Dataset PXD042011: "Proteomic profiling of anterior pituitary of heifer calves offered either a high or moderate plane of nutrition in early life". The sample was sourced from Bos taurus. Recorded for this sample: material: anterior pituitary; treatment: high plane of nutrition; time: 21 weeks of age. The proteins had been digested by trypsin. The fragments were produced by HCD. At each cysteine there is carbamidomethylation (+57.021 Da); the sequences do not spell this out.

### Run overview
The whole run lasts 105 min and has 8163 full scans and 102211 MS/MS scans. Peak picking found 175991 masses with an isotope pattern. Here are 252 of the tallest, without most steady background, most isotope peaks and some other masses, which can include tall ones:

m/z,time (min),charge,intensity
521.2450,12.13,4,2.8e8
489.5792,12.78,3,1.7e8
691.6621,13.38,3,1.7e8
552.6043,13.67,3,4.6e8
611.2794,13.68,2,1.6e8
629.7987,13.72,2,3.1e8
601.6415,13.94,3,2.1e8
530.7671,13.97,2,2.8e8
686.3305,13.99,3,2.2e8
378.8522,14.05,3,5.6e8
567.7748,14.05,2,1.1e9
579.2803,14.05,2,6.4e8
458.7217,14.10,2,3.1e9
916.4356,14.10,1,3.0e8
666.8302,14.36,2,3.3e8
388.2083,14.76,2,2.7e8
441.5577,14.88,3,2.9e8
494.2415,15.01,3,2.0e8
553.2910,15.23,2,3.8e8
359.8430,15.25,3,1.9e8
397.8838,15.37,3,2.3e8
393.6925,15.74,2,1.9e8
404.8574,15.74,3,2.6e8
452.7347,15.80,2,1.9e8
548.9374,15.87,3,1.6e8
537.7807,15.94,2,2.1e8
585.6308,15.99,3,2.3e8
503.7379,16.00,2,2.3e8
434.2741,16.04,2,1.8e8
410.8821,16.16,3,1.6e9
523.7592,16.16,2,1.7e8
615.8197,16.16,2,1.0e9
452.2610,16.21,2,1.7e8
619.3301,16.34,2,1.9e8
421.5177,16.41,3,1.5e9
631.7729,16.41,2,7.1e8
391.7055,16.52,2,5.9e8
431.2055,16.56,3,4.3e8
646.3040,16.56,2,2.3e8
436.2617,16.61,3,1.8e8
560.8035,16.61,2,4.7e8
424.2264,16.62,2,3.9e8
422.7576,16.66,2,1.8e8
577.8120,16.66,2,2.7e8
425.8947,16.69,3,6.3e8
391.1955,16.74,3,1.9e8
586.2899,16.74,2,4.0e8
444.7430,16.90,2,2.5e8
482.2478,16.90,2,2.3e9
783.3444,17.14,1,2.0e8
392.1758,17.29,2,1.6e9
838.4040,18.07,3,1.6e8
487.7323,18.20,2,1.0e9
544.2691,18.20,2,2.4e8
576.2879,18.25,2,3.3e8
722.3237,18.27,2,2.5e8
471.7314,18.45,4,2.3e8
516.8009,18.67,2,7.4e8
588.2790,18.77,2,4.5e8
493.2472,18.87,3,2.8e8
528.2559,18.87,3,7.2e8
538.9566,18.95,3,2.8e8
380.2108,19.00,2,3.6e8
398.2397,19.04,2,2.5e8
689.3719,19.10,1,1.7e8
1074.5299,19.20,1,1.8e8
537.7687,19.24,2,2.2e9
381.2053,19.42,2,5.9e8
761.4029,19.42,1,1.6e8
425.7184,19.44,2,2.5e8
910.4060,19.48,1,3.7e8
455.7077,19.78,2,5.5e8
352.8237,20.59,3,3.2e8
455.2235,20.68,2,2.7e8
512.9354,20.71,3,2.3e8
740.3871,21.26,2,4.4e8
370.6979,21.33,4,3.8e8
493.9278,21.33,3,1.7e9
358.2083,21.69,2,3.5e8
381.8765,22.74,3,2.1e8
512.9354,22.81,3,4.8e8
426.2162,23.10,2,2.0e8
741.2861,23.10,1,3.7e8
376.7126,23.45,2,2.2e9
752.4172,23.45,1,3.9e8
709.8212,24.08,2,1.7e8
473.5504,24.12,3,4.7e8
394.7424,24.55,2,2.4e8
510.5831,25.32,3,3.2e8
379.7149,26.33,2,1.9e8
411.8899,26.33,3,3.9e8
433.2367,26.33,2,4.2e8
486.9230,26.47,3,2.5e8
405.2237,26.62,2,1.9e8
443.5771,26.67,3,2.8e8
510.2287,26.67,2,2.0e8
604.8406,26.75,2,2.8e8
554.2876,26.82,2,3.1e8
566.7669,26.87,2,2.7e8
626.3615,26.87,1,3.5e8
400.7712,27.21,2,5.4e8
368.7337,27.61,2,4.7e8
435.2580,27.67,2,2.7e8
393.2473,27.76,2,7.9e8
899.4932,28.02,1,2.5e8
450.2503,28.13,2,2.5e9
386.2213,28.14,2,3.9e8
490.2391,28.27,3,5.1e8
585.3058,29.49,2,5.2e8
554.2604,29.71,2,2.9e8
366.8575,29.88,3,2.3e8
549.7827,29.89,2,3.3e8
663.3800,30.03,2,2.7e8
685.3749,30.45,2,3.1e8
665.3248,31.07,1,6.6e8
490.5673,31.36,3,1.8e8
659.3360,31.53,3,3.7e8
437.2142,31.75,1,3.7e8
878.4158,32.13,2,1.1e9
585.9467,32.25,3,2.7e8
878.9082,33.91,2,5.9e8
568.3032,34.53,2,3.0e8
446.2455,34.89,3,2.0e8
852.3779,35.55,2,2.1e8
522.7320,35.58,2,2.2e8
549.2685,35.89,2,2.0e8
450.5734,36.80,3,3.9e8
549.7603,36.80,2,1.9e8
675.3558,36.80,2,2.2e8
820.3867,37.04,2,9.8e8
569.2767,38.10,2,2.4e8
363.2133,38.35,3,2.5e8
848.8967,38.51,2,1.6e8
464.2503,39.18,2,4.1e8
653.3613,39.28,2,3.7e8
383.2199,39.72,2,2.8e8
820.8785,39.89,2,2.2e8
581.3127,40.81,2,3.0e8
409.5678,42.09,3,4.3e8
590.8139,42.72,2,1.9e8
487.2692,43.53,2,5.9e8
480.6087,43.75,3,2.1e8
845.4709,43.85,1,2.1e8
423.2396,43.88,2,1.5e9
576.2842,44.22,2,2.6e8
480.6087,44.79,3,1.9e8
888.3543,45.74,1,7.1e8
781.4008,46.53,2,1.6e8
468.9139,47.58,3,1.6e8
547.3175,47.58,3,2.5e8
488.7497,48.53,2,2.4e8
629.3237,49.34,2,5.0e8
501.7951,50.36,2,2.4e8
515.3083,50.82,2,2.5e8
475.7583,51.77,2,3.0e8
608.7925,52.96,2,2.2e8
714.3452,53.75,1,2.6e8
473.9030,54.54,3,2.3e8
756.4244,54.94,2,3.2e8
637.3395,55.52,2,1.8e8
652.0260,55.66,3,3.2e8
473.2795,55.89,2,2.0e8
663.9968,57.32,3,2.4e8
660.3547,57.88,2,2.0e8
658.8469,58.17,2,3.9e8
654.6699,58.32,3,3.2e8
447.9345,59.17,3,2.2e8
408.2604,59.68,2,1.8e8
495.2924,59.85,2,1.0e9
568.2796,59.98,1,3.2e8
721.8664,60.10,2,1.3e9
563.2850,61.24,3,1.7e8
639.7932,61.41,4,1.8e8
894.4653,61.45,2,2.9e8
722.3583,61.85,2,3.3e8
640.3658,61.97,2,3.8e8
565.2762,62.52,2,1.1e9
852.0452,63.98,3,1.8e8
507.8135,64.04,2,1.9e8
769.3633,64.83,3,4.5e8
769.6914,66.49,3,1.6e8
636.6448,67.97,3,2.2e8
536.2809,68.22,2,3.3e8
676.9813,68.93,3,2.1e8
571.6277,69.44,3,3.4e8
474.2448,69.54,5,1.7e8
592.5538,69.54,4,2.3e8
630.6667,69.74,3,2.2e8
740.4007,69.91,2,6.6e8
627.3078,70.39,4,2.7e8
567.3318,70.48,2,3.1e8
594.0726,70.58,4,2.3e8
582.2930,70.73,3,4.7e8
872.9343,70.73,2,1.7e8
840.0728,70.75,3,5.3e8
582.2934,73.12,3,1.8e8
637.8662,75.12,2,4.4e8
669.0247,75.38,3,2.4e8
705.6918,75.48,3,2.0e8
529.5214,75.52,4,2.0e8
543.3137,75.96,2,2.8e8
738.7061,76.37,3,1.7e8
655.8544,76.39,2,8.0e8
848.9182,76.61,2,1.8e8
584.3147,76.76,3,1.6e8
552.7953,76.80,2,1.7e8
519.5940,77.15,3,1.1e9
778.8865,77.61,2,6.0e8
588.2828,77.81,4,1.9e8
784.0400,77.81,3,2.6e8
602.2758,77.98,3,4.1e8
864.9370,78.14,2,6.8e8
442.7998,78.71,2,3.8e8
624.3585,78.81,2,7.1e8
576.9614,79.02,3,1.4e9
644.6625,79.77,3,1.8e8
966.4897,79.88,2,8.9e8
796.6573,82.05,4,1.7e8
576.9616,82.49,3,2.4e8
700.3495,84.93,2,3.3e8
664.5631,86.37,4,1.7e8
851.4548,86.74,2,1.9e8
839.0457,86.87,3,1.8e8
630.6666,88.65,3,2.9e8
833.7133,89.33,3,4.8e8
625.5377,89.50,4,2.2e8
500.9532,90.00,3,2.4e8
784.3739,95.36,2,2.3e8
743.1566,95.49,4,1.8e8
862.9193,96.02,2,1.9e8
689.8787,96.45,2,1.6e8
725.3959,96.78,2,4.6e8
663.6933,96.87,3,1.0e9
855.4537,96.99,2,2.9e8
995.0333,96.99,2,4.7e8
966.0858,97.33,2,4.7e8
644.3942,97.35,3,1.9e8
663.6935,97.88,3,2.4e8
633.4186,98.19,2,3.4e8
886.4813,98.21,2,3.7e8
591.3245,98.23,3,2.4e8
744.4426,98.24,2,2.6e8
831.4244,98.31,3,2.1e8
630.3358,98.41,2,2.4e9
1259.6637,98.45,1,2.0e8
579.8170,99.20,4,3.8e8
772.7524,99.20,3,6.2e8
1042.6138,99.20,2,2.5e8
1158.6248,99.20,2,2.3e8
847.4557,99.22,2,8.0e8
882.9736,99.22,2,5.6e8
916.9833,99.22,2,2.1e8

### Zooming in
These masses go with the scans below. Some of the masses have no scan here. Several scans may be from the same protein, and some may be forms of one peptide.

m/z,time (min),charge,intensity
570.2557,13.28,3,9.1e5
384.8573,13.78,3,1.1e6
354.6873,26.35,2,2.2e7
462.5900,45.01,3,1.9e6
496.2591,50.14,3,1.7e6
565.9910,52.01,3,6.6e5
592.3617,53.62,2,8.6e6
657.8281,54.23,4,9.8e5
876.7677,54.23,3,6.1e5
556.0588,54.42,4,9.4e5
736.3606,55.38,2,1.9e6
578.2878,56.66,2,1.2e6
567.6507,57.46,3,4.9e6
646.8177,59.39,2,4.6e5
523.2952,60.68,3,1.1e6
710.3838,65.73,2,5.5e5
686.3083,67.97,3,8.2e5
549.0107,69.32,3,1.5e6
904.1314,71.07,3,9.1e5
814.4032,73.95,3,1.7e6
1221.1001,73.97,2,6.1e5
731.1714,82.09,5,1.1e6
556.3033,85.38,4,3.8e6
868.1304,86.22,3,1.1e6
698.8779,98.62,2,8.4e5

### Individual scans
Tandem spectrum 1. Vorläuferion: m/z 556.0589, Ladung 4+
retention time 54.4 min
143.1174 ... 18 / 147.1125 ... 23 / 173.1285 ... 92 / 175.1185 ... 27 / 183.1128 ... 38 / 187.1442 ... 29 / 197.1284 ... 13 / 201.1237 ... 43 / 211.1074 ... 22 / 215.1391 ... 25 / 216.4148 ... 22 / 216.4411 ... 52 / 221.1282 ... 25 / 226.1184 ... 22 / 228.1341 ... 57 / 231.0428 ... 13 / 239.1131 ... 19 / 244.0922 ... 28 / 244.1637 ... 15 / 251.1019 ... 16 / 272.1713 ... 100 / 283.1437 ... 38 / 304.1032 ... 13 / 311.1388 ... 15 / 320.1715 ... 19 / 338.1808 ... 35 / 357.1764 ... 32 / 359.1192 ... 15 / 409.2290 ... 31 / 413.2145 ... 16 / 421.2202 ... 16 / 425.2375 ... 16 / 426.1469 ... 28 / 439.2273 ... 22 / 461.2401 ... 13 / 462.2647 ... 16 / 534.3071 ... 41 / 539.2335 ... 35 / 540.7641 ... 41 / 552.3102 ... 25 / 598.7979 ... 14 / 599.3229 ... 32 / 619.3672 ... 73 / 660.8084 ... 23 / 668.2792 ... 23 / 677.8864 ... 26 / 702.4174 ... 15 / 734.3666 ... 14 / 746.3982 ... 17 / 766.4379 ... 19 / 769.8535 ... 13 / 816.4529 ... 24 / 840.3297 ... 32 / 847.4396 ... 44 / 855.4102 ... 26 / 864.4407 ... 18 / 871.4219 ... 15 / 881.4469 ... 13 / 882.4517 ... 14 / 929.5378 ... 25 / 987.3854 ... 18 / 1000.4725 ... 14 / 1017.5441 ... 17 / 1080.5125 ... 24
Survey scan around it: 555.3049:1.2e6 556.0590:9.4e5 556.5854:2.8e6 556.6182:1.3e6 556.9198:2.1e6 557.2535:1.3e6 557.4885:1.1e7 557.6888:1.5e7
Possible peptides:
1. INLKPSYLIVPQTGFHHEK | high, 90%
From: Vacuolar protein sorting 13 homolog C (VPS13C, E1BPX1)
Fragment ions: y1 147.1125 | b2-NH3 211.1074 | b2 228.1341 | y3 413.2145 | y9^2 540.7641 | b7 816.4529 | y7 855.4102 | b8 929.5378 | y9 1080.5125

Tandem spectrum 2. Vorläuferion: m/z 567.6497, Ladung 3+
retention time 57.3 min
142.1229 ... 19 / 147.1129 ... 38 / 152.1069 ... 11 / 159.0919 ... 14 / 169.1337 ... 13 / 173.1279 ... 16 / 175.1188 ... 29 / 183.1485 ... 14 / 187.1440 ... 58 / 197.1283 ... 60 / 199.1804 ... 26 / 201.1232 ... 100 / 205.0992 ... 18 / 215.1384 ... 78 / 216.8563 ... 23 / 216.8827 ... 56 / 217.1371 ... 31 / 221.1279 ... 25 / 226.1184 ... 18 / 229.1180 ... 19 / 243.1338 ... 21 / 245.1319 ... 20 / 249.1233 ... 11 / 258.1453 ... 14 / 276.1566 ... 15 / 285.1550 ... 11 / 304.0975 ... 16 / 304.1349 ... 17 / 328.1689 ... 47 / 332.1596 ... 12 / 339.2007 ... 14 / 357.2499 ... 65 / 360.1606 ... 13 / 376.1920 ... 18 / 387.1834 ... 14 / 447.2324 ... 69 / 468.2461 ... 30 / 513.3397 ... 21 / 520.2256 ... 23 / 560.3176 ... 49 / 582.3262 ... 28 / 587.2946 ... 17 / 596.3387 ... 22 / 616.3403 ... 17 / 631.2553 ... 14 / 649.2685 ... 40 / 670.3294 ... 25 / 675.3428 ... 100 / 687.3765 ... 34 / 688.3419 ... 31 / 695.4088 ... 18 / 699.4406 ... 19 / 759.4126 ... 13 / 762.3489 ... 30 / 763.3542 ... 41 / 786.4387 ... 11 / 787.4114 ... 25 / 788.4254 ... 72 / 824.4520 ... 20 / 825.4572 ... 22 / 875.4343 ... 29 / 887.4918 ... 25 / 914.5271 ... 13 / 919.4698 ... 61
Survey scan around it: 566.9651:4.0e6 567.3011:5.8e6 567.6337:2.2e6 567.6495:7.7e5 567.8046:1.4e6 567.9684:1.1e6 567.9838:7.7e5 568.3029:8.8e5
Possible peptides:
1. DRAPFTVTNSVGVPIK | high, 90%
From: Vacuolar protein sorting 13 homolog C (VPS13C, E1BPX1)
Fragment ions: y1 147.1129 | y3 357.2499 | y5 513.3397 | b5 587.2946 | b6-H2O 670.3294 | b6 688.3419 | y7 699.4406 | a7 759.4126 | b7 787.4114 | y9 914.5271

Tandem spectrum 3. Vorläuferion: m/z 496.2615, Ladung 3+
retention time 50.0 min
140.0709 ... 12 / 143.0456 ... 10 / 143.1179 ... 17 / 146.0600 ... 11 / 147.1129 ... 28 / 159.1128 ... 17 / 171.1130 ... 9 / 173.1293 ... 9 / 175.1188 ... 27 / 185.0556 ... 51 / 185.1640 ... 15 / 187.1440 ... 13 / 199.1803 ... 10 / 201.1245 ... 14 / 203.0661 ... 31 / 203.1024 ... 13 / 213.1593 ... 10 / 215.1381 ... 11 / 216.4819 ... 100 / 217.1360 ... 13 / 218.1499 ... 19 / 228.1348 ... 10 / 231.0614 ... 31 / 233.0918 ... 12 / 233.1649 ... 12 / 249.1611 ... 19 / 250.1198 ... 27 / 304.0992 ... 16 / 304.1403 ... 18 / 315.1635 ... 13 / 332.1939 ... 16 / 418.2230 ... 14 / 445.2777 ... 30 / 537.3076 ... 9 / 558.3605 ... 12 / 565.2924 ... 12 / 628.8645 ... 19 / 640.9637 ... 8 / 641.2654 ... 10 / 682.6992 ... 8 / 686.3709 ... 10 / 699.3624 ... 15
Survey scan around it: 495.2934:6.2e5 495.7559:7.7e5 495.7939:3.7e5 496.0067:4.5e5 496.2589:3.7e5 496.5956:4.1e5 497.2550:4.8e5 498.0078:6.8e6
Possible peptides:
1. DDSLRPNMILNAK | very high, 99%
From: Vacuolar protein sorting 13 homolog C (VPS13C, E1BPX1)
Fragment ions: y1 147.1129 | y2-NH3 201.1245 | a2 203.0661 | y2 218.1499 | b2 231.0614 | y3-NH3 315.1635 | y3 332.1939 | y4 445.2777 | y5 558.3605 | y11^2 628.8645 | y12^2 686.3709

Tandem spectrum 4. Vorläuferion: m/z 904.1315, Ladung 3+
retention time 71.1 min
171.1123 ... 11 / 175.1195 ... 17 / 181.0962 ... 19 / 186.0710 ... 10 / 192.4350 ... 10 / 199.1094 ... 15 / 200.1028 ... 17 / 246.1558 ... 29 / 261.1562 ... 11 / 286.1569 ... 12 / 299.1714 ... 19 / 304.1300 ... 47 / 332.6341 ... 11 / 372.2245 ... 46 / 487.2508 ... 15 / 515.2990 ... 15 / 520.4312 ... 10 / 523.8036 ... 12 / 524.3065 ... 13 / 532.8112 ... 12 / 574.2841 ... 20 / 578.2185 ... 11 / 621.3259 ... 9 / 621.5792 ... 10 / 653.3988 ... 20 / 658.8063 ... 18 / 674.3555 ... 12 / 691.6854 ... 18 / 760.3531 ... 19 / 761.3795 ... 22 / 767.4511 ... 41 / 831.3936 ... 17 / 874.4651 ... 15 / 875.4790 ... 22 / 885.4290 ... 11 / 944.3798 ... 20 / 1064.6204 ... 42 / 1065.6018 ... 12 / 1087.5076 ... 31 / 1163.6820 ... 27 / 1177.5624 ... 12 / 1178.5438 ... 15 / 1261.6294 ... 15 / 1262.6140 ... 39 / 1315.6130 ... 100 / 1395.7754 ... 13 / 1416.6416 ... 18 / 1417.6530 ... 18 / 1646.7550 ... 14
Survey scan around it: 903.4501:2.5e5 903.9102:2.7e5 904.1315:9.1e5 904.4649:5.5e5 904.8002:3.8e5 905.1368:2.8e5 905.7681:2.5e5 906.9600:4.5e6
Possible peptides:
1. IRVNAVNPTVVMTPMGQAAWSDPQK | very high, 99%
From: L-xylulose reductase (DCXR, Q1JP75)
Fragment ions: int(AV) 171.1123 | int(QA) 200.1028 | y3 372.2245 | y4 487.2508 | b10-H2O^2 523.8036 | b10-NH3^2 524.3065 | b10^2 532.8112 | y5 574.2841 | b6 653.3988 | y6 760.3531 | b7 767.4511 | y7 831.3936 | b10 1064.6204 | y10 1087.5076 | b11 1163.6820 | y12 1315.6130 | b13 1395.7754 | y13 1416.6416 | y13 isotope 1417.6530 | y15 1646.7550

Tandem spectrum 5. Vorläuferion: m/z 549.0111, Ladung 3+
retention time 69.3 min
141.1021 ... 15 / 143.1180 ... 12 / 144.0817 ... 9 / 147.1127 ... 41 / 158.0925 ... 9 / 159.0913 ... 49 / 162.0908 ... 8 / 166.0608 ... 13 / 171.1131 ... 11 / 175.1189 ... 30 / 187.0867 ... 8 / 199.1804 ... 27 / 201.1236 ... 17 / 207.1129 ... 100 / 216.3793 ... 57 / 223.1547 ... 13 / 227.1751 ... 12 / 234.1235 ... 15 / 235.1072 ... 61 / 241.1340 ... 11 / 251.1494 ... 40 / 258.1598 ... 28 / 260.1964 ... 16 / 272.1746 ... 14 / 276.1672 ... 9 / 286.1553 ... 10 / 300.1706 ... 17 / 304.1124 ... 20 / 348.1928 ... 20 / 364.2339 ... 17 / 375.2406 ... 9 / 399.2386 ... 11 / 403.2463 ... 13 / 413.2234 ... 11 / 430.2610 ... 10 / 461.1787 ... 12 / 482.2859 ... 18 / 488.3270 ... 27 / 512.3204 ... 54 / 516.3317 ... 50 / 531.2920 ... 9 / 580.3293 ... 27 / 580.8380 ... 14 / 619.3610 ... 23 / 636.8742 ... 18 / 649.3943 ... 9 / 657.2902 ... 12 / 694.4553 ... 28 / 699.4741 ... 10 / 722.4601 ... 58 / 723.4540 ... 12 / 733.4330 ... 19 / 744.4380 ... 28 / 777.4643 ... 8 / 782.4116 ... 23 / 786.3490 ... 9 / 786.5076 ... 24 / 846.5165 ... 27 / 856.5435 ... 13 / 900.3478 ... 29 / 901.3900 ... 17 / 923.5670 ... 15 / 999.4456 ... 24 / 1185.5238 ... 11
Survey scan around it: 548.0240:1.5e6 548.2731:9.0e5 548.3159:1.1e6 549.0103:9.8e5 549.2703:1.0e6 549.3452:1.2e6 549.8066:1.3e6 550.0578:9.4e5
Possible peptides:
1. RELIPIHSVNLLLK | very high, 99%
From: Vacuolar protein sorting 13 homolog C (VPS13C, E1BPX1)
Fragment ions: y1 147.1127 | a2 258.1598 | y2 260.1964 | b2 286.1553 | b3 399.2386 | b7^2 430.2610 | b4 512.3204 | b10^2 580.3293 | b11^2 636.8742 | y6 699.4741 | b6 722.4601 | y7 786.5076 | y8 923.5670
Probably co-isolated: SFLIWVNEEDHTR, 3+, precursor 549.27. Ions: y1 175.1189 | b2 235.1072 | y2 276.1672 | b3 348.1928 | y3 413.2234 | y5 657.2902 | y8 999.4456 | y9 1185.5238

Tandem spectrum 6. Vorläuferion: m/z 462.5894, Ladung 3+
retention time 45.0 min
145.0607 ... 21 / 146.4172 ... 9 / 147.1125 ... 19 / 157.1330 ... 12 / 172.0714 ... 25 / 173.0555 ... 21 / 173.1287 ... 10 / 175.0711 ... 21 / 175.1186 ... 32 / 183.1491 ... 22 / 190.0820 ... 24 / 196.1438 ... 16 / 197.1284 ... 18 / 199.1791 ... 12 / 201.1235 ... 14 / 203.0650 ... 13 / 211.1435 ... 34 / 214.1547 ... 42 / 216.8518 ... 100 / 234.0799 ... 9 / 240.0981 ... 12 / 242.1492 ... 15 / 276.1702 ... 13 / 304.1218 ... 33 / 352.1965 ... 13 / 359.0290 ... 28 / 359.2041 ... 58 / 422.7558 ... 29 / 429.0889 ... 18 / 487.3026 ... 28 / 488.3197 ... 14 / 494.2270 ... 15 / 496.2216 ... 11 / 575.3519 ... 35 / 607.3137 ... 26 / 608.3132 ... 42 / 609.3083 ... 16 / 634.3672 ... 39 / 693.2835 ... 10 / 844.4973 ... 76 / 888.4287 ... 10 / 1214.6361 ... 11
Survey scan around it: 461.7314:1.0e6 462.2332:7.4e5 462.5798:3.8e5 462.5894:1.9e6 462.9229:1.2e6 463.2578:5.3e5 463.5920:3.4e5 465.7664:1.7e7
Possible peptides:
1. DGQQIPLFKPSR | very high, 99%
From: Cytochrome c oxidase assembly factor 1 (COA1, A0AAA9SDW3)
Fragment ions: a2 145.0607 | b2 173.0555 | y1 175.1186 | y3 359.2041 | y7^2 422.7558 | y4 487.3026 | y5 634.3672 | y7 844.4973

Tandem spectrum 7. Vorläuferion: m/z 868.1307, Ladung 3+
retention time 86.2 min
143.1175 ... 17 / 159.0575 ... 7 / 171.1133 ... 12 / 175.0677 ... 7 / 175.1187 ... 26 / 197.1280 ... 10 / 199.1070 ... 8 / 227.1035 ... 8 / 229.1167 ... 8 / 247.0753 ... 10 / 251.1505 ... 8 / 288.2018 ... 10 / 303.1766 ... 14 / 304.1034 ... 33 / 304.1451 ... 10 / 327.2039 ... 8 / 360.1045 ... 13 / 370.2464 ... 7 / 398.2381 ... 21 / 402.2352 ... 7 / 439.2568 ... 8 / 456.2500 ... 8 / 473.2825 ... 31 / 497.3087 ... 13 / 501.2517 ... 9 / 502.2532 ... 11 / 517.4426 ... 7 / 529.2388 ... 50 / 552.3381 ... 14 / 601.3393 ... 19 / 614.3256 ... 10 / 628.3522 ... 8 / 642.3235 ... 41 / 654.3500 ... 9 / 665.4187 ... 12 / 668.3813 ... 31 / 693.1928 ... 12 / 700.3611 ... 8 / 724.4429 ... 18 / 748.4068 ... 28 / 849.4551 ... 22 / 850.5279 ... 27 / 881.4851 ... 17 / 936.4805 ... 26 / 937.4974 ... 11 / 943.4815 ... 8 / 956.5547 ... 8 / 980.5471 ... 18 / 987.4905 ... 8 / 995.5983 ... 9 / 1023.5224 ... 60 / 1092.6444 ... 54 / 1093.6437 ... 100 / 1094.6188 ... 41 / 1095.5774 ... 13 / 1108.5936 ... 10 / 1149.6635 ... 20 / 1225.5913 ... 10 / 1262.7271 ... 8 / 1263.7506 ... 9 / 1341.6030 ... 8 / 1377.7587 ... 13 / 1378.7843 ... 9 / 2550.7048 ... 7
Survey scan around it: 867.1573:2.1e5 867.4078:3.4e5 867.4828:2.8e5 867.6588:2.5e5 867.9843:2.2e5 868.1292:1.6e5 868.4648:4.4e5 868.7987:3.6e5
Possible peptides:
1. GLVGAVARPTGGIIDMASSTFQGIQR | very high, 99%
From: Vacuolar protein sorting 13 homolog C (VPS13C, E1BPX1)
Fragment ions: a2 143.1175 | b2 171.1133 | y1 175.1187 | y2 303.1766 | b4 327.2039 | a5 370.2464 | b5 398.2381 | y4-NH3 456.2500 | y4 473.2825 | b6 497.3087 | y5 601.3393 | b8 724.4429 | y6 748.4068 | y7 849.4551 | y8 936.4805 | y9 1023.5224 | b13 1149.6635 | y11 1225.5913 | b15 1377.7587

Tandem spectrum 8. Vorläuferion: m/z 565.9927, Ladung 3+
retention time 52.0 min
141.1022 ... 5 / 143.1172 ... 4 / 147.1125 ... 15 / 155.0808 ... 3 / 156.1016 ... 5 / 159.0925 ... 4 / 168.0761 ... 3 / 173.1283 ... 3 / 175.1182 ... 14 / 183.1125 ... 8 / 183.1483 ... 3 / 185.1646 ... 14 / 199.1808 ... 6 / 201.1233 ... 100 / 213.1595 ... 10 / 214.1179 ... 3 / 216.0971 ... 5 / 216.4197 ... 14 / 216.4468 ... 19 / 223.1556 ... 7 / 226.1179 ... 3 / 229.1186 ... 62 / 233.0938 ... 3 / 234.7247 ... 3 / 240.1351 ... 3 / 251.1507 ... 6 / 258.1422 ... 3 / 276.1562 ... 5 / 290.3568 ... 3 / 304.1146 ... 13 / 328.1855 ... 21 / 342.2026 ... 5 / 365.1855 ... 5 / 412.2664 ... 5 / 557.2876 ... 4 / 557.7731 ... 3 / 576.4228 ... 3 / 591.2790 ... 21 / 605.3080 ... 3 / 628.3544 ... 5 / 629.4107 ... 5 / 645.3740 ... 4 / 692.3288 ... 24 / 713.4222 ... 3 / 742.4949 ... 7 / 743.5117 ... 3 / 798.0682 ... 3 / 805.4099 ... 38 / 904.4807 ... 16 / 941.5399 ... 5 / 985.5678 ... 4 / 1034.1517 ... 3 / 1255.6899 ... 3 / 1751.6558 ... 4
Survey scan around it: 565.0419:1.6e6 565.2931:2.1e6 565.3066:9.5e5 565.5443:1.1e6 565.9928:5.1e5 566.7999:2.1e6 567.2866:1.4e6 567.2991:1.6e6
Possible peptides:
1. DIIVTNVDLTSIHKK | very high, 99%
From: Vacuolar protein sorting 13 homolog C (VPS13C, E1BPX1)
Fragment ions: y1 147.1125 | a2 201.1233 | b2 229.1186 | int(VDL) 328.1855 | b3 342.2026 | y3 412.2664 | y11^2 628.3544 | y6 713.4222 | y8 941.5399 | y11 1255.6899

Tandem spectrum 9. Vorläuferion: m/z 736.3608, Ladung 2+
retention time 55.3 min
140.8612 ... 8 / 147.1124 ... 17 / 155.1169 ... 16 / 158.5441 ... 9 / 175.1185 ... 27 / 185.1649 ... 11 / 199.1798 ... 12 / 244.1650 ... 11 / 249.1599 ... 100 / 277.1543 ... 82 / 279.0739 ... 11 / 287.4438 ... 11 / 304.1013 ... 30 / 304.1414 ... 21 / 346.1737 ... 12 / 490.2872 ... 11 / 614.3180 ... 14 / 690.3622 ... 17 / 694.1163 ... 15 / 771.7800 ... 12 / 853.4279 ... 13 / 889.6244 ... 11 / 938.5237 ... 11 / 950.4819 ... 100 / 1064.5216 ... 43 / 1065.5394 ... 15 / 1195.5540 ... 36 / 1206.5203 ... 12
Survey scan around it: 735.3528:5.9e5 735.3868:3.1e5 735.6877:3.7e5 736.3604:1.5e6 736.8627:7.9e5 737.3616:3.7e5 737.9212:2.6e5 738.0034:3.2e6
Possible peptides:
1. LYMNPYAETELK | very high, 99%
From: Vacuolar protein sorting 13 homolog C (VPS13C, E1BPX1)
Fragment ions: y1 147.1124 | a2 249.1599 | b2 277.1543 | y4 490.2872 | y6 690.3622 | y7 853.4279 | y8 950.4819 | y9 1064.5216 | y10 1195.5540

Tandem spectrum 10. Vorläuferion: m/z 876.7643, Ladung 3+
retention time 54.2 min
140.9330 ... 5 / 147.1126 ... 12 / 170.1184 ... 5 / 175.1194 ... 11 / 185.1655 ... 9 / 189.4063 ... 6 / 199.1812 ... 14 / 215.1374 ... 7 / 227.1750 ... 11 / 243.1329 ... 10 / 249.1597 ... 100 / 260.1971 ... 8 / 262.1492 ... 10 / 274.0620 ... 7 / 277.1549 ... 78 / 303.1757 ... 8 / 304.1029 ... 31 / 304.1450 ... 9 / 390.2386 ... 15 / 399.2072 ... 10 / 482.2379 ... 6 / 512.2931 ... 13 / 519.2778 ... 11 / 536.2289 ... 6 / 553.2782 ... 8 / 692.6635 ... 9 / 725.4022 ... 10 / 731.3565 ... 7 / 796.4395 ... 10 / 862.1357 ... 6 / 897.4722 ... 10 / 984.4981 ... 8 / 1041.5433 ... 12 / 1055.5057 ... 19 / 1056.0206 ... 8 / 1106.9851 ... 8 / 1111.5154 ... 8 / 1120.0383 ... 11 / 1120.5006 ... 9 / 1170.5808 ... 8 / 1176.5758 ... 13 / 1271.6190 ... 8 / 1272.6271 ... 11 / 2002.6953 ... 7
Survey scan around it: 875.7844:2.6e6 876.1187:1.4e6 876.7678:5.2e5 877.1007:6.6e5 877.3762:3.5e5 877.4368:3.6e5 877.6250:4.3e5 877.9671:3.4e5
Possible peptides:
1. YLLEGTAETHELTEGSTANVLHSR | very high, 99%
From: Vacuolar protein sorting 13 homolog C (VPS13C, E1BPX1)
Fragment ions: y1 175.1194 | int(LL-CO) 199.1812 | int(LT) 215.1374 | int(LL) 227.1750 | int(LE) 243.1329 | a2 249.1597 | y2 262.1492 | b2 277.1549 | b3 390.2386 | y3 399.2072 | y4 512.2931 | b4 519.2778 | y6 725.4022 | y7 796.4395 | y8 897.4722 | y10 1041.5433 | y20^2 1055.5057 | y21-NH3^2 1111.5154 | y21^2 1120.0383 | y11 1170.5808 | y22^2 1176.5758 | y12 1271.6190 | y12 isotope 1272.6271

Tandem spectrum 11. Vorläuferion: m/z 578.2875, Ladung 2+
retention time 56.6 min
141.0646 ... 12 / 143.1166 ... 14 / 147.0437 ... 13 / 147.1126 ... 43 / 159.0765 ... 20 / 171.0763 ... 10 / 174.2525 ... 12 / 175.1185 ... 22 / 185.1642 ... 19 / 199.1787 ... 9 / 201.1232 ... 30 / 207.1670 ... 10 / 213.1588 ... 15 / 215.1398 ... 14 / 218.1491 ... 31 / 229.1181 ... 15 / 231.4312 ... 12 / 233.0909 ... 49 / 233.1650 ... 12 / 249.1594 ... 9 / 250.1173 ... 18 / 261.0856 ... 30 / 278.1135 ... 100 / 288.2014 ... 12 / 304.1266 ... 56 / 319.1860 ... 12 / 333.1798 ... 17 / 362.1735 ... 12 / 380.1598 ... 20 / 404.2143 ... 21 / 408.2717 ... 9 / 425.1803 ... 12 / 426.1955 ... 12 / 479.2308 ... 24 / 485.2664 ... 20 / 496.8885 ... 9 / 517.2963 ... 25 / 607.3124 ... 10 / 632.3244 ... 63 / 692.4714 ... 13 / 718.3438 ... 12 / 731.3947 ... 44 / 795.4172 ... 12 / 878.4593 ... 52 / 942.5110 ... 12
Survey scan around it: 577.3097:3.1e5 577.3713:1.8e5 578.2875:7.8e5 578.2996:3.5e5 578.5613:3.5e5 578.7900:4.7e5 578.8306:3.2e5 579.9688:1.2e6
Possible peptides:
1. YNFVDIADAK | very high, 99%
From: Cytochrome c oxidase assembly factor 1 (COA1, A0AAA9SDW3)
Fragment ions: y1 147.1126 | y2-NH3 201.1232 | y2 218.1491 | int(DI) 229.1181 | a2 250.1173 | b2-NH3 261.0856 | b2 278.1135 | y3 333.1798 | int(FVD) 362.1735 | y4 404.2143 | b3 425.1803 | y5 517.2963 | y6 632.3244 | y7 731.3947 | y8 878.4593

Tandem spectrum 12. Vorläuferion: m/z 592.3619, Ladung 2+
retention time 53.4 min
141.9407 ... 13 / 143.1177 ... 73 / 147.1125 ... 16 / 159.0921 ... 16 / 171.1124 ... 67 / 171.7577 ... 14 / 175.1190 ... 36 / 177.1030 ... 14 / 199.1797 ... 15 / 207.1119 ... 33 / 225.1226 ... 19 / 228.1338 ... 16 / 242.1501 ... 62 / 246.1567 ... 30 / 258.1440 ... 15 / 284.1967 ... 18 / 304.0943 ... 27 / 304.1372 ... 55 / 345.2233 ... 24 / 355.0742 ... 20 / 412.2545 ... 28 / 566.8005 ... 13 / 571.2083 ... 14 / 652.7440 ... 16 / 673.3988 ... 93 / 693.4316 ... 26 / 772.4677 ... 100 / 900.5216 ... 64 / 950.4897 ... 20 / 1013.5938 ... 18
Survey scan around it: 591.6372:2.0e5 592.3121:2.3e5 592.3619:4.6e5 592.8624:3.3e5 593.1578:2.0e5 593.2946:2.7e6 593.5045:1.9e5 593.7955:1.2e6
Possible peptides:
1. AVIQVSQIVAR | high, 95%
From: L-xylulose reductase (DCXR, Q1JP75)
Fragment ions: a2 143.1177 | b2 171.1124 | y1 175.1190 | int(QV) 228.1338 | int(IQ) 242.1501 | y2 246.1567 | b3 284.1967 | y3 345.2233 | b4 412.2545 | y6 673.3988 | y7 772.4677 | y8 900.5216

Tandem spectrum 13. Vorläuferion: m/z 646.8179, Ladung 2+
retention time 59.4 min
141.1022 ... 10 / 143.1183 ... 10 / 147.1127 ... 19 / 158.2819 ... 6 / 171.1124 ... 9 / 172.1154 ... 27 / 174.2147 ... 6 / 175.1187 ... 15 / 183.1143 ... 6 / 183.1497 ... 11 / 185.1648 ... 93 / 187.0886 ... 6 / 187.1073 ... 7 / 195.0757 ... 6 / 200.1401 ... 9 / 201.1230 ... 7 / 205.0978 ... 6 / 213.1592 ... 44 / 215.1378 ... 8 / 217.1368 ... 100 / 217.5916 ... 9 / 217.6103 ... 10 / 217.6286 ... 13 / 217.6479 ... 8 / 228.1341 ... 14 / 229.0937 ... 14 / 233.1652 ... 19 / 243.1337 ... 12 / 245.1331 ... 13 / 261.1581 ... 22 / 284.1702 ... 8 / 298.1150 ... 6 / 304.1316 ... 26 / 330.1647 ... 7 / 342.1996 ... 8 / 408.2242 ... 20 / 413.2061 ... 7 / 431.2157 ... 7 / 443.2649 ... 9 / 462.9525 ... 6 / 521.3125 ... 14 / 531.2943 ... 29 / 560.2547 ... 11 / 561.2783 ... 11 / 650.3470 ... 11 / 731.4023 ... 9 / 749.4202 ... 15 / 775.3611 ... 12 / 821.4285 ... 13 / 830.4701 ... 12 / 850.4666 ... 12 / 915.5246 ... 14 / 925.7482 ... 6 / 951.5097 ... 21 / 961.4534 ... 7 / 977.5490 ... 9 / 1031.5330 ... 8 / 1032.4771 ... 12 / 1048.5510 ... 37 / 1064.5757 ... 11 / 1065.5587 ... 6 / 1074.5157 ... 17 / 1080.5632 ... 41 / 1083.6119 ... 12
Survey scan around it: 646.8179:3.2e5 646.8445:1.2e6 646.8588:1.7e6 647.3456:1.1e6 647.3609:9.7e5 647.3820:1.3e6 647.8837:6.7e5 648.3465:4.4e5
Possible peptides:
1. LFAWEDPTGTR | high, 90%
From: Vacuolar protein sorting 13 homolog C (VPS13C, E1BPX1)
Fragment ions: y1 175.1187 | a2 233.1652 | b2 261.1581 | y5 531.2943 | y7 775.3611 | y8 961.4534 | y9 1032.4771
Probably co-isolated: VLETTVEIFNK, 2+, precursor 646.86. Ions: y1 147.1127 | b2 213.1592 | y3 408.2242 | y4 521.3125 | y6 749.4202 | y7 850.4666 | y9 1080.5632

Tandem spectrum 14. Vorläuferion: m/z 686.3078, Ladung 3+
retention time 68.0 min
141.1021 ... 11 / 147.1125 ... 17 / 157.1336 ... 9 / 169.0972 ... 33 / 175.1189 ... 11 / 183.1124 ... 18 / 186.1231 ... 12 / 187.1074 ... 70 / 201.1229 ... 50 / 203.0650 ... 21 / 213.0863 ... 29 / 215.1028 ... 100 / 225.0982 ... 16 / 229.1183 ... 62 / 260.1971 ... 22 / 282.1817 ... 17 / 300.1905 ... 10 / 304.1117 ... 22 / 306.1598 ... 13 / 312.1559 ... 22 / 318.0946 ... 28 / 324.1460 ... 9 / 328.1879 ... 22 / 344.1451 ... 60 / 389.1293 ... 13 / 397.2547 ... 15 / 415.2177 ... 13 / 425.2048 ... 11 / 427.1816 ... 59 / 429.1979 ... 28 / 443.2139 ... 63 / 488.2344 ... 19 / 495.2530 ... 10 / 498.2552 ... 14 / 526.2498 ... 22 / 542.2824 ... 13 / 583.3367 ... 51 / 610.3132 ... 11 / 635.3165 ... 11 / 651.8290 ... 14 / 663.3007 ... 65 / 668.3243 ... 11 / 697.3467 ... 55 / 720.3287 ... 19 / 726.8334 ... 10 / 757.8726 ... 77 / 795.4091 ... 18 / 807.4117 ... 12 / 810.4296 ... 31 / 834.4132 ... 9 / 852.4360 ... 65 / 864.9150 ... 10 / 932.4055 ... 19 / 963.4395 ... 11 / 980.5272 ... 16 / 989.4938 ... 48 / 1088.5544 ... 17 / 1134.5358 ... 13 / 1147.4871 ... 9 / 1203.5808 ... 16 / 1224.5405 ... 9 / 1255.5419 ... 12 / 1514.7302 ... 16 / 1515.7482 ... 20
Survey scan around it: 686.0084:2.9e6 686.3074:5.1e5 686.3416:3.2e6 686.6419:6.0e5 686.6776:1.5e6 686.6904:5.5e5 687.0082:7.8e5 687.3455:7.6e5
Possible peptides:
1. LDDNFEVNFGKDPMEMR | very high, 99%
From: Vacuolar protein sorting 13 homolog C (VPS13C, E1BPX1)
Fragment ions: y1 175.1189 | a2 201.1229 | b2 229.1183 | y2 306.1598 | b3 344.1451 | y5 663.3007 | y12^2 726.8334 | y8 963.4395 | y10 1224.5405

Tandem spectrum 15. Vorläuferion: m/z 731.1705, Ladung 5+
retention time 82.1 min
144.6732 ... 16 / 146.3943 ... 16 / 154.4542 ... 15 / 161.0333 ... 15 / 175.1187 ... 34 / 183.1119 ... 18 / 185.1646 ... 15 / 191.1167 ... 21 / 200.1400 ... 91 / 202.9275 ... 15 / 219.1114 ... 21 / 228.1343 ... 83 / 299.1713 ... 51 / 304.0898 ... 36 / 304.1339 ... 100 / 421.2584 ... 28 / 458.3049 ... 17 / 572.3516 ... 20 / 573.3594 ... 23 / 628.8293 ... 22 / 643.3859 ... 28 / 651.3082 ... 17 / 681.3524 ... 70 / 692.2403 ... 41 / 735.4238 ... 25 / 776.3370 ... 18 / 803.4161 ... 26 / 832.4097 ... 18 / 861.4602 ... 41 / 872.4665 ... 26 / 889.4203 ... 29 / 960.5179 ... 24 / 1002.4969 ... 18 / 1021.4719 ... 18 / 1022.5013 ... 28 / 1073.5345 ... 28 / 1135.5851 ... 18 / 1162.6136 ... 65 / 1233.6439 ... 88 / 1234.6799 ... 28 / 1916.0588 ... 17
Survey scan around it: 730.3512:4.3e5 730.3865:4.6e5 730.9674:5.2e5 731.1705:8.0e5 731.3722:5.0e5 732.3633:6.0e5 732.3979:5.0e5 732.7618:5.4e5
Possible peptides:
1. DGGYFHVLLAPGVHNINAIADGYQQQHSQVFVR picked at isotope +1 | high, 85%
From: Carboxypeptidase D (CPD, E1BLR9)
Fragment ions: y1 175.1187 | y3 421.2584 | y10^2 628.8293 | y6 735.4238 | b7 776.3370 | y7 872.4665 | b8 889.4203 | b9 1002.4969 | b10 1073.5345

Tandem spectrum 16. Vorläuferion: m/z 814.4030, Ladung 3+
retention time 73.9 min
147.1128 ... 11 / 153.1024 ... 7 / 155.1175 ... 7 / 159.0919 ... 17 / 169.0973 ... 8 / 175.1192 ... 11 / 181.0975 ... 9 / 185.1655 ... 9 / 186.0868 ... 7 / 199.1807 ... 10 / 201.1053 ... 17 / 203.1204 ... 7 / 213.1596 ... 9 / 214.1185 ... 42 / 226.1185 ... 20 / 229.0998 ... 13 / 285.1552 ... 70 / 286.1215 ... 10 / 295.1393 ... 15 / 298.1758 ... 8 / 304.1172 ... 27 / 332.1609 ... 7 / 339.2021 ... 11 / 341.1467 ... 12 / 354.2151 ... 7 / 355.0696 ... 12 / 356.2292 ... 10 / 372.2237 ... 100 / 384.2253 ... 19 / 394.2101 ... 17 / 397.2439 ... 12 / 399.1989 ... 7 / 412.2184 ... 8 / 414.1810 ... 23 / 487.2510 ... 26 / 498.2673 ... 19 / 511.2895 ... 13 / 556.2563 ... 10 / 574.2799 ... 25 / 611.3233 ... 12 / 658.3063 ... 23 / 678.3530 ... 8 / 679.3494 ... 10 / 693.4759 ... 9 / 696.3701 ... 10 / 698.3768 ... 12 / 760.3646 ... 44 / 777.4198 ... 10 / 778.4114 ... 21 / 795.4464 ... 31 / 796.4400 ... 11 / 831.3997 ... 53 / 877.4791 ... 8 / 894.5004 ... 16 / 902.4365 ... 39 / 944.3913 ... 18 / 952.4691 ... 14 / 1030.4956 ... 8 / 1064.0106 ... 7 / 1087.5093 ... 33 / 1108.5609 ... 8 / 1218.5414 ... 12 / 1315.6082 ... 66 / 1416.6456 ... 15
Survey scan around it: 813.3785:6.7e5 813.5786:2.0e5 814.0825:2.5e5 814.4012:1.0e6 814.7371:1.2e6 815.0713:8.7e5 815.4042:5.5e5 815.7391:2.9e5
Against scan 4, the neutral mass is about 269.19 Da lighter. Shared peaks include scan 4's y3, y4, y5, y6, y7, y10, y12 and y13. Moved by the same mass: scan 4's b7 to 498.2673 (b5 here), b10 to 795.4464 (b8 here), b11 to 894.5004 (b9 here).
Possible peptides:
1. VNAVNPTVVMTPMGQAAWSDPQK | very high, 99%
From: L-xylulose reductase (DCXR, Q1JP75)
Fragment ions: y1 147.1128 | imm. W 159.0919 | int(NA) 186.0868 | int(PM-CO) 201.1053 | b2 214.1185 | int(PQ) 226.1185 | int(PM) 229.0998 | b3 285.1552 | int(PMG) 286.1215 | int(PTV) 298.1758 | int(VMT) 332.1609 | int(DPQ) 341.1467 | y3-H2O 354.2151 | a4 356.2292 | y3 372.2237 | b4 384.2253 | int(PTVV) 397.2439 | int(NAVN) 399.1989 | int(VNPT) 412.2184 | int(PMGQ) 414.1810 | y4 487.2510 | b5 498.2673 | int(PMGQAA) 556.2563 | y5 574.2799 | y12^2 658.3063 | b7-H2O 678.3530 | b7-NH3 679.3494 | b7 696.3701 | y6 760.3646 | b8-H2O 777.4198 | b8-NH3 778.4114 | b8 795.4464 | y7 831.3997 | b9-NH3 877.4791 | b9 894.5004 | y8 902.4365 | y9 1030.4956 | y10 1087.5093 | y11 1218.5414 | y12 1315.6082 | y13 1416.6456

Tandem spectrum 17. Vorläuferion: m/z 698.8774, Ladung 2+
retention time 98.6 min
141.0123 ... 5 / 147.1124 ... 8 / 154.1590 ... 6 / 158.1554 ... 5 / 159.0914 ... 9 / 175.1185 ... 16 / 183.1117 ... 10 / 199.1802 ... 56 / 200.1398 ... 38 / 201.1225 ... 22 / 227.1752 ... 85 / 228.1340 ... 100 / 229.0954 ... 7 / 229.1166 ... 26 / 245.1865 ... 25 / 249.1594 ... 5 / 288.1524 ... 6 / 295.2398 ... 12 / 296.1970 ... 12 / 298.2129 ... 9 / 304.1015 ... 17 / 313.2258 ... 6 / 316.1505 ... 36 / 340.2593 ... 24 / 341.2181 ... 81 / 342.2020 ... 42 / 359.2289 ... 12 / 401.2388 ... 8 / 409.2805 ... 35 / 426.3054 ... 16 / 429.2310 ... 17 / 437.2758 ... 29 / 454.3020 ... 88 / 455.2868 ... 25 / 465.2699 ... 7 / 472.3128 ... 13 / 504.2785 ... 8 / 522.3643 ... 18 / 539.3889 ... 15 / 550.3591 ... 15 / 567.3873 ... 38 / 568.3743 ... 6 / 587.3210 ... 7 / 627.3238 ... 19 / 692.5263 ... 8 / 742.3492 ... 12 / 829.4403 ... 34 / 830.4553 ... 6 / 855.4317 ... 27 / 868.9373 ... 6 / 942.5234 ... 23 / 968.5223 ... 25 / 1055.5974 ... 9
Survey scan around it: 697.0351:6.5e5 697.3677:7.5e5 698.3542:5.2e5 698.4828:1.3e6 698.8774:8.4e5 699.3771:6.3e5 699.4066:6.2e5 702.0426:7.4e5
Possible peptides:
1. SDLLILDFGTFR | high, 85%
From: Vacuolar protein sorting 13 homolog C (VPS13C, E1BPX1)
Fragment ions: y1 175.1185 | a3 288.1524 | b3 316.1505 | a4 401.2388 | b4 429.2310 | y5 627.3238 | y6 742.3492 | y7 855.4317 | y8 968.5223

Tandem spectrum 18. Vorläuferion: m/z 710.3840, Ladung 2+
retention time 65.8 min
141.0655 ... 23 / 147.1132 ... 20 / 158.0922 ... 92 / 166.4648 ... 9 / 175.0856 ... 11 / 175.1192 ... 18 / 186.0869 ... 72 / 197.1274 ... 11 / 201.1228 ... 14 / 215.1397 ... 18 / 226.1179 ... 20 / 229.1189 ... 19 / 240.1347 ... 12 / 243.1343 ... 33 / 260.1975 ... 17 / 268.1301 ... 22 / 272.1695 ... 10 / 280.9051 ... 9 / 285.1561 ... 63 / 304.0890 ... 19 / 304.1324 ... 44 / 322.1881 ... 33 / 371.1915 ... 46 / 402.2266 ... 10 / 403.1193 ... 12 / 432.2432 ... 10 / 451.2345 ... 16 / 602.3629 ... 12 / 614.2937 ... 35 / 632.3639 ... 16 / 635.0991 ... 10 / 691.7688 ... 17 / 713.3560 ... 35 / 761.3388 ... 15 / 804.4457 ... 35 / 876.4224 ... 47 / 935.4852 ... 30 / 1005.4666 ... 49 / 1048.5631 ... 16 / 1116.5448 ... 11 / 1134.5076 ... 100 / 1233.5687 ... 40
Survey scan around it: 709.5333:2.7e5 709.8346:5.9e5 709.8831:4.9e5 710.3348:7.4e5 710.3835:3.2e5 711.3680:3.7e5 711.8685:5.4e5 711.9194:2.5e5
Possible peptides:
1. LEQIMTASLGDLK picked at isotope +1 | very high, 99%
From: Vacuolar protein sorting 13 homolog C (VPS13C, E1BPX1)
Fragment ions: y1 147.1132 | a2 215.1397 | b2 243.1343 | y2 260.1975 | int(MTA) 304.1324 | b3 371.1915 | y4 432.2432 | y6 632.3639 | y8 804.4457 | y9 935.4852 | y10 1048.5631

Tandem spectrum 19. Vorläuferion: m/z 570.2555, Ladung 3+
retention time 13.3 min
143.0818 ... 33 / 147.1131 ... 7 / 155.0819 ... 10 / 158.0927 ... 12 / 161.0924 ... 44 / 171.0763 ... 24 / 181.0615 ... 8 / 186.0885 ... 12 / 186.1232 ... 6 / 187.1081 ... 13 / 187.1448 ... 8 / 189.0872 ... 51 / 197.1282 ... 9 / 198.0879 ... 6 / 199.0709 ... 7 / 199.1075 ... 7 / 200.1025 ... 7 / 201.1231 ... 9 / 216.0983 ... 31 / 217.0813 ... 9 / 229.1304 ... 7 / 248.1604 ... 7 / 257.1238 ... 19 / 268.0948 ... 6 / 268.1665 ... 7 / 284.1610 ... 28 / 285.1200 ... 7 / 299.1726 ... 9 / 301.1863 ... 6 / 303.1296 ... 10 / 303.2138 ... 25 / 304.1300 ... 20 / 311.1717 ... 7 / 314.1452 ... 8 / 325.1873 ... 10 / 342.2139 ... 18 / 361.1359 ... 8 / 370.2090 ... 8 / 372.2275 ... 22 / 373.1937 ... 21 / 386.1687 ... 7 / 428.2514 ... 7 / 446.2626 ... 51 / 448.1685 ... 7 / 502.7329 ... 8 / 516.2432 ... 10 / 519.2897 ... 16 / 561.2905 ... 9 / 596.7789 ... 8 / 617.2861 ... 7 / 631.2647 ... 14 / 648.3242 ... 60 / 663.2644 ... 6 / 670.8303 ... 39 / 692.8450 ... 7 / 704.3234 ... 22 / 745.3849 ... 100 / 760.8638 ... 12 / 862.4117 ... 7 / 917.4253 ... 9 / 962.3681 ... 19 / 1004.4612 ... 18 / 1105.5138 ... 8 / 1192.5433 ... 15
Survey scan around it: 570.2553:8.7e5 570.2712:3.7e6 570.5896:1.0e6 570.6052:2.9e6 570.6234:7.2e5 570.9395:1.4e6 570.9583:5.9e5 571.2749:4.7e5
Possible peptides:
1. GKGDSADTDDVSDPTTK | very high, 99%
From: Carboxypeptidase D (CPD, E1BLR9)
Fragment ions: y1 147.1131 | b4-NH3^2 171.0763 | b2 186.1232 | y2 248.1604 | y4-H2O 428.2514 | y4 446.2626 | b6 516.2432 | y5 561.2905 | b7 631.2647 | y6 648.3242 | y8 862.4117 | b10 962.3681
Probably co-isolated: STISQSTSGDPETDRK, 3+, precursor 570.27. Ions: b2 189.0872 | y2 303.2138 | y4 519.2897 | y6 745.3849 | y9 1004.4612 | y10 1105.5138 | y11 1192.5433

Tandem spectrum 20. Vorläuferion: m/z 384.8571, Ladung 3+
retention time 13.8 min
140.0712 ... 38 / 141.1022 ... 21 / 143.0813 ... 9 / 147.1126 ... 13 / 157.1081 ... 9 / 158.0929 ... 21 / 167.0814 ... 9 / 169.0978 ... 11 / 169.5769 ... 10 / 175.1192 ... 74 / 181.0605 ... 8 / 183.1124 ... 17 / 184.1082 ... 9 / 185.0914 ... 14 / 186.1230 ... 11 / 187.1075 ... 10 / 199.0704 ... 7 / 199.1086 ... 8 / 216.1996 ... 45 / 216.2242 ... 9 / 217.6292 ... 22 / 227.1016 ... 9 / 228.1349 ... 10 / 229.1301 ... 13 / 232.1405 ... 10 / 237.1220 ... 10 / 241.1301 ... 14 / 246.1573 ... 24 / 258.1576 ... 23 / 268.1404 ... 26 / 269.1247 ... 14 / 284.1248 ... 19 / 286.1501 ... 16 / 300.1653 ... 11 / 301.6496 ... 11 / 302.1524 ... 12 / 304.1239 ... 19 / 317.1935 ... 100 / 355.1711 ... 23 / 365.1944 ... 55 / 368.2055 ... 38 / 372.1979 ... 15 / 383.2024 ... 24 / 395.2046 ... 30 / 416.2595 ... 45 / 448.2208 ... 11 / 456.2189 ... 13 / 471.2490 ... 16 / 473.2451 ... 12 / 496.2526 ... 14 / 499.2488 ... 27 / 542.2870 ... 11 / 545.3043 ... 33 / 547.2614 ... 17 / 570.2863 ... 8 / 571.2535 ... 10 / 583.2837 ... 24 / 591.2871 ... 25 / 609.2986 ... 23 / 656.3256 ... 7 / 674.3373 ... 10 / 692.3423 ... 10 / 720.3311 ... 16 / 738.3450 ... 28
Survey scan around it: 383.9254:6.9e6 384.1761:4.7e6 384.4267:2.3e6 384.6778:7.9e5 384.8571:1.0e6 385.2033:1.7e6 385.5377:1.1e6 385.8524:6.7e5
Possible peptides:
1. RPGGMASTYGR | very high, 99%
From: Transcription elongation factor SPT5 (SUPT5H, A0A3Q1MQ76)
Fragment ions: y1-H2O 157.1081 | y1-NH3 158.0929 | y1 175.1192 | y2 232.1405 | b4 368.2055 | y3 395.2046 | a5 471.2490 | y4 496.2526 | b5 499.2488 | a6 542.2870 | b6 570.2863 | y5 583.2837

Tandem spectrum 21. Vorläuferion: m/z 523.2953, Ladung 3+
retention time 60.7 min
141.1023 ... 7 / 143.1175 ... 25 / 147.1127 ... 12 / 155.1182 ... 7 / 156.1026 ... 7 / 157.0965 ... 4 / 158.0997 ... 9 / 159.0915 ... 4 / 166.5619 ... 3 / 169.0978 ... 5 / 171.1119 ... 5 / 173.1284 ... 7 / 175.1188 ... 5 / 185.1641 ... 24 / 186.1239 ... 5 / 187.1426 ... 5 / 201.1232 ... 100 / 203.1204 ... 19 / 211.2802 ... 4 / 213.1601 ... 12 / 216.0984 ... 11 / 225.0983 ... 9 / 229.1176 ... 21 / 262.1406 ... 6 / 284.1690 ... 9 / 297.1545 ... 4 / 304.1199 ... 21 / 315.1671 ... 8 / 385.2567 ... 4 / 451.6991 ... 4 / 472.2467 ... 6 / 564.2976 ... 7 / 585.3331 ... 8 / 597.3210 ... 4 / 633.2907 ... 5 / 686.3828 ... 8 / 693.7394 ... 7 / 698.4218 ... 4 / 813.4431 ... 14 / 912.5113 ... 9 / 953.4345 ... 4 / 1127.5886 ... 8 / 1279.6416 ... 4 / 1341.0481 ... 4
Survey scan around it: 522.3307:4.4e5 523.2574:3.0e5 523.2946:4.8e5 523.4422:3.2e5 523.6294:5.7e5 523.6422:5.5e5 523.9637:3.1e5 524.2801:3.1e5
Against scan 8, this peptide measures about 128.09 Da lighter. Shared peaks include scan 8's b2 and y1. Shifted by that mass, divided by the ion's charge: scan 8's y3 to 284.1690 (y2 here), y6 to 585.3331 (y5 here), y8 to 813.4431 (y7 here), y11 to 1127.5886 (y10 here), y11^2 to 564.2976 (y10^2 here).
Possible peptides:
1. DIIVTNVDLTSIHK | very high, 99%
From: Vacuolar protein sorting 13 homolog C (VPS13C, E1BPX1)
Fragment ions: y1 147.1127 | int(IV-CO) 185.1641 | a2 201.1232 | int(IV) 213.1601 | int(TN) 216.0984 | b2 229.1176 | y2 284.1690 | int(VTN-H2O) 297.1545 | int(VTN) 315.1671 | y10^2 564.2976 | y5 585.3331 | y6 698.4218 | y7 813.4431 | y8 912.5113 | y10 1127.5886

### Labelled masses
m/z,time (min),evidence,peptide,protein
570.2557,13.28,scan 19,GKGDSADTDDVSDPTTK,CPD
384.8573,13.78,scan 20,RPGGMASTYGR,SUPT5H
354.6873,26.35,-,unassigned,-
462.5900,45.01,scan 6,DGQQIPLFKPSR,COA1
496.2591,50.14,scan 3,DDSLRPNMILNAK,VPS13C
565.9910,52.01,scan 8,DIIVTNVDLTSIHKK,VPS13C
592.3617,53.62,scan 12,AVIQVSQIVAR,DCXR
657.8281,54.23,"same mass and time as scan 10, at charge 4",YLLEGTAETHELTEGSTANVLHSR,VPS13C
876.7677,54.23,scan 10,YLLEGTAETHELTEGSTANVLHSR,VPS13C
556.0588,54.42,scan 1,INLKPSYLIVPQTGFHHEK,VPS13C
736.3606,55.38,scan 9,LYMNPYAETELK,VPS13C
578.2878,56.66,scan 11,YNFVDIADAK,COA1
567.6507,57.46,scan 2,DRAPFTVTNSVGVPIK,VPS13C
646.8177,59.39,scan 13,LFAWEDPTGTR,VPS13C
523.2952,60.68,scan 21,DIIVTNVDLTSIHK,VPS13C
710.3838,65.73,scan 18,LEQIMTASLGDLK picked at isotope +1,VPS13C
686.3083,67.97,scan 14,LDDNFEVNFGKDPMEMR,VPS13C
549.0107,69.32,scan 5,RELIPIHSVNLLLK,VPS13C
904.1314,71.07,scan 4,IRVNAVNPTVVMTPMGQAAWSDPQK,DCXR
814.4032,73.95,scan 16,VNAVNPTVVMTPMGQAAWSDPQK,DCXR
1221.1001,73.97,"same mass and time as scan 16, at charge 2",VNAVNPTVVMTPMGQAAWSDPQK,DCXR
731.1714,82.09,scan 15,DGGYFHVLLAPGVHNINAIADGYQQQHSQVFVR picked at isotope +1,CPD
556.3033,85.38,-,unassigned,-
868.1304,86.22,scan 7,GLVGAVARPTGGIIDMASSTFQGIQR,VPS13C
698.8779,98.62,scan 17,SDLLILDFGTFR,VPS13C

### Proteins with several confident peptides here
- Scans 1, 2, 3, 5, 7, 8, 9, 10, 13, 14, 17, 18 and 21: 13 peptides of Vacuolar protein sorting 13 homolog C (VPS13C, E1BPX1). These scans cover residues 305-316, 692-722, 1645-1659, 2094-2106, 2141-2153, 2420-2435, 2682-2705, 3008-3018, 3156-3172, 3353-3366 and 3558-3583 of its 3753 residues.
- Scans 4, 12 and 16: 3 peptides of L-xylulose reductase (DCXR, Q1JP75). These scans cover residues 110-120 and 172-196 of its 244 residues.
- Scans 6 and 11: 2 peptides of Cytochrome c oxidase assembly factor 1 (COA1, A0AAA9SDW3). These scans cover residues 179-188 and 226-237 of its 245 residues.
- Scans 15 and 19: 2 peptides of Carboxypeptidase D (CPD, E1BLR9). These scans cover residues 883-899 and 1241-1273 of its 1377 residues.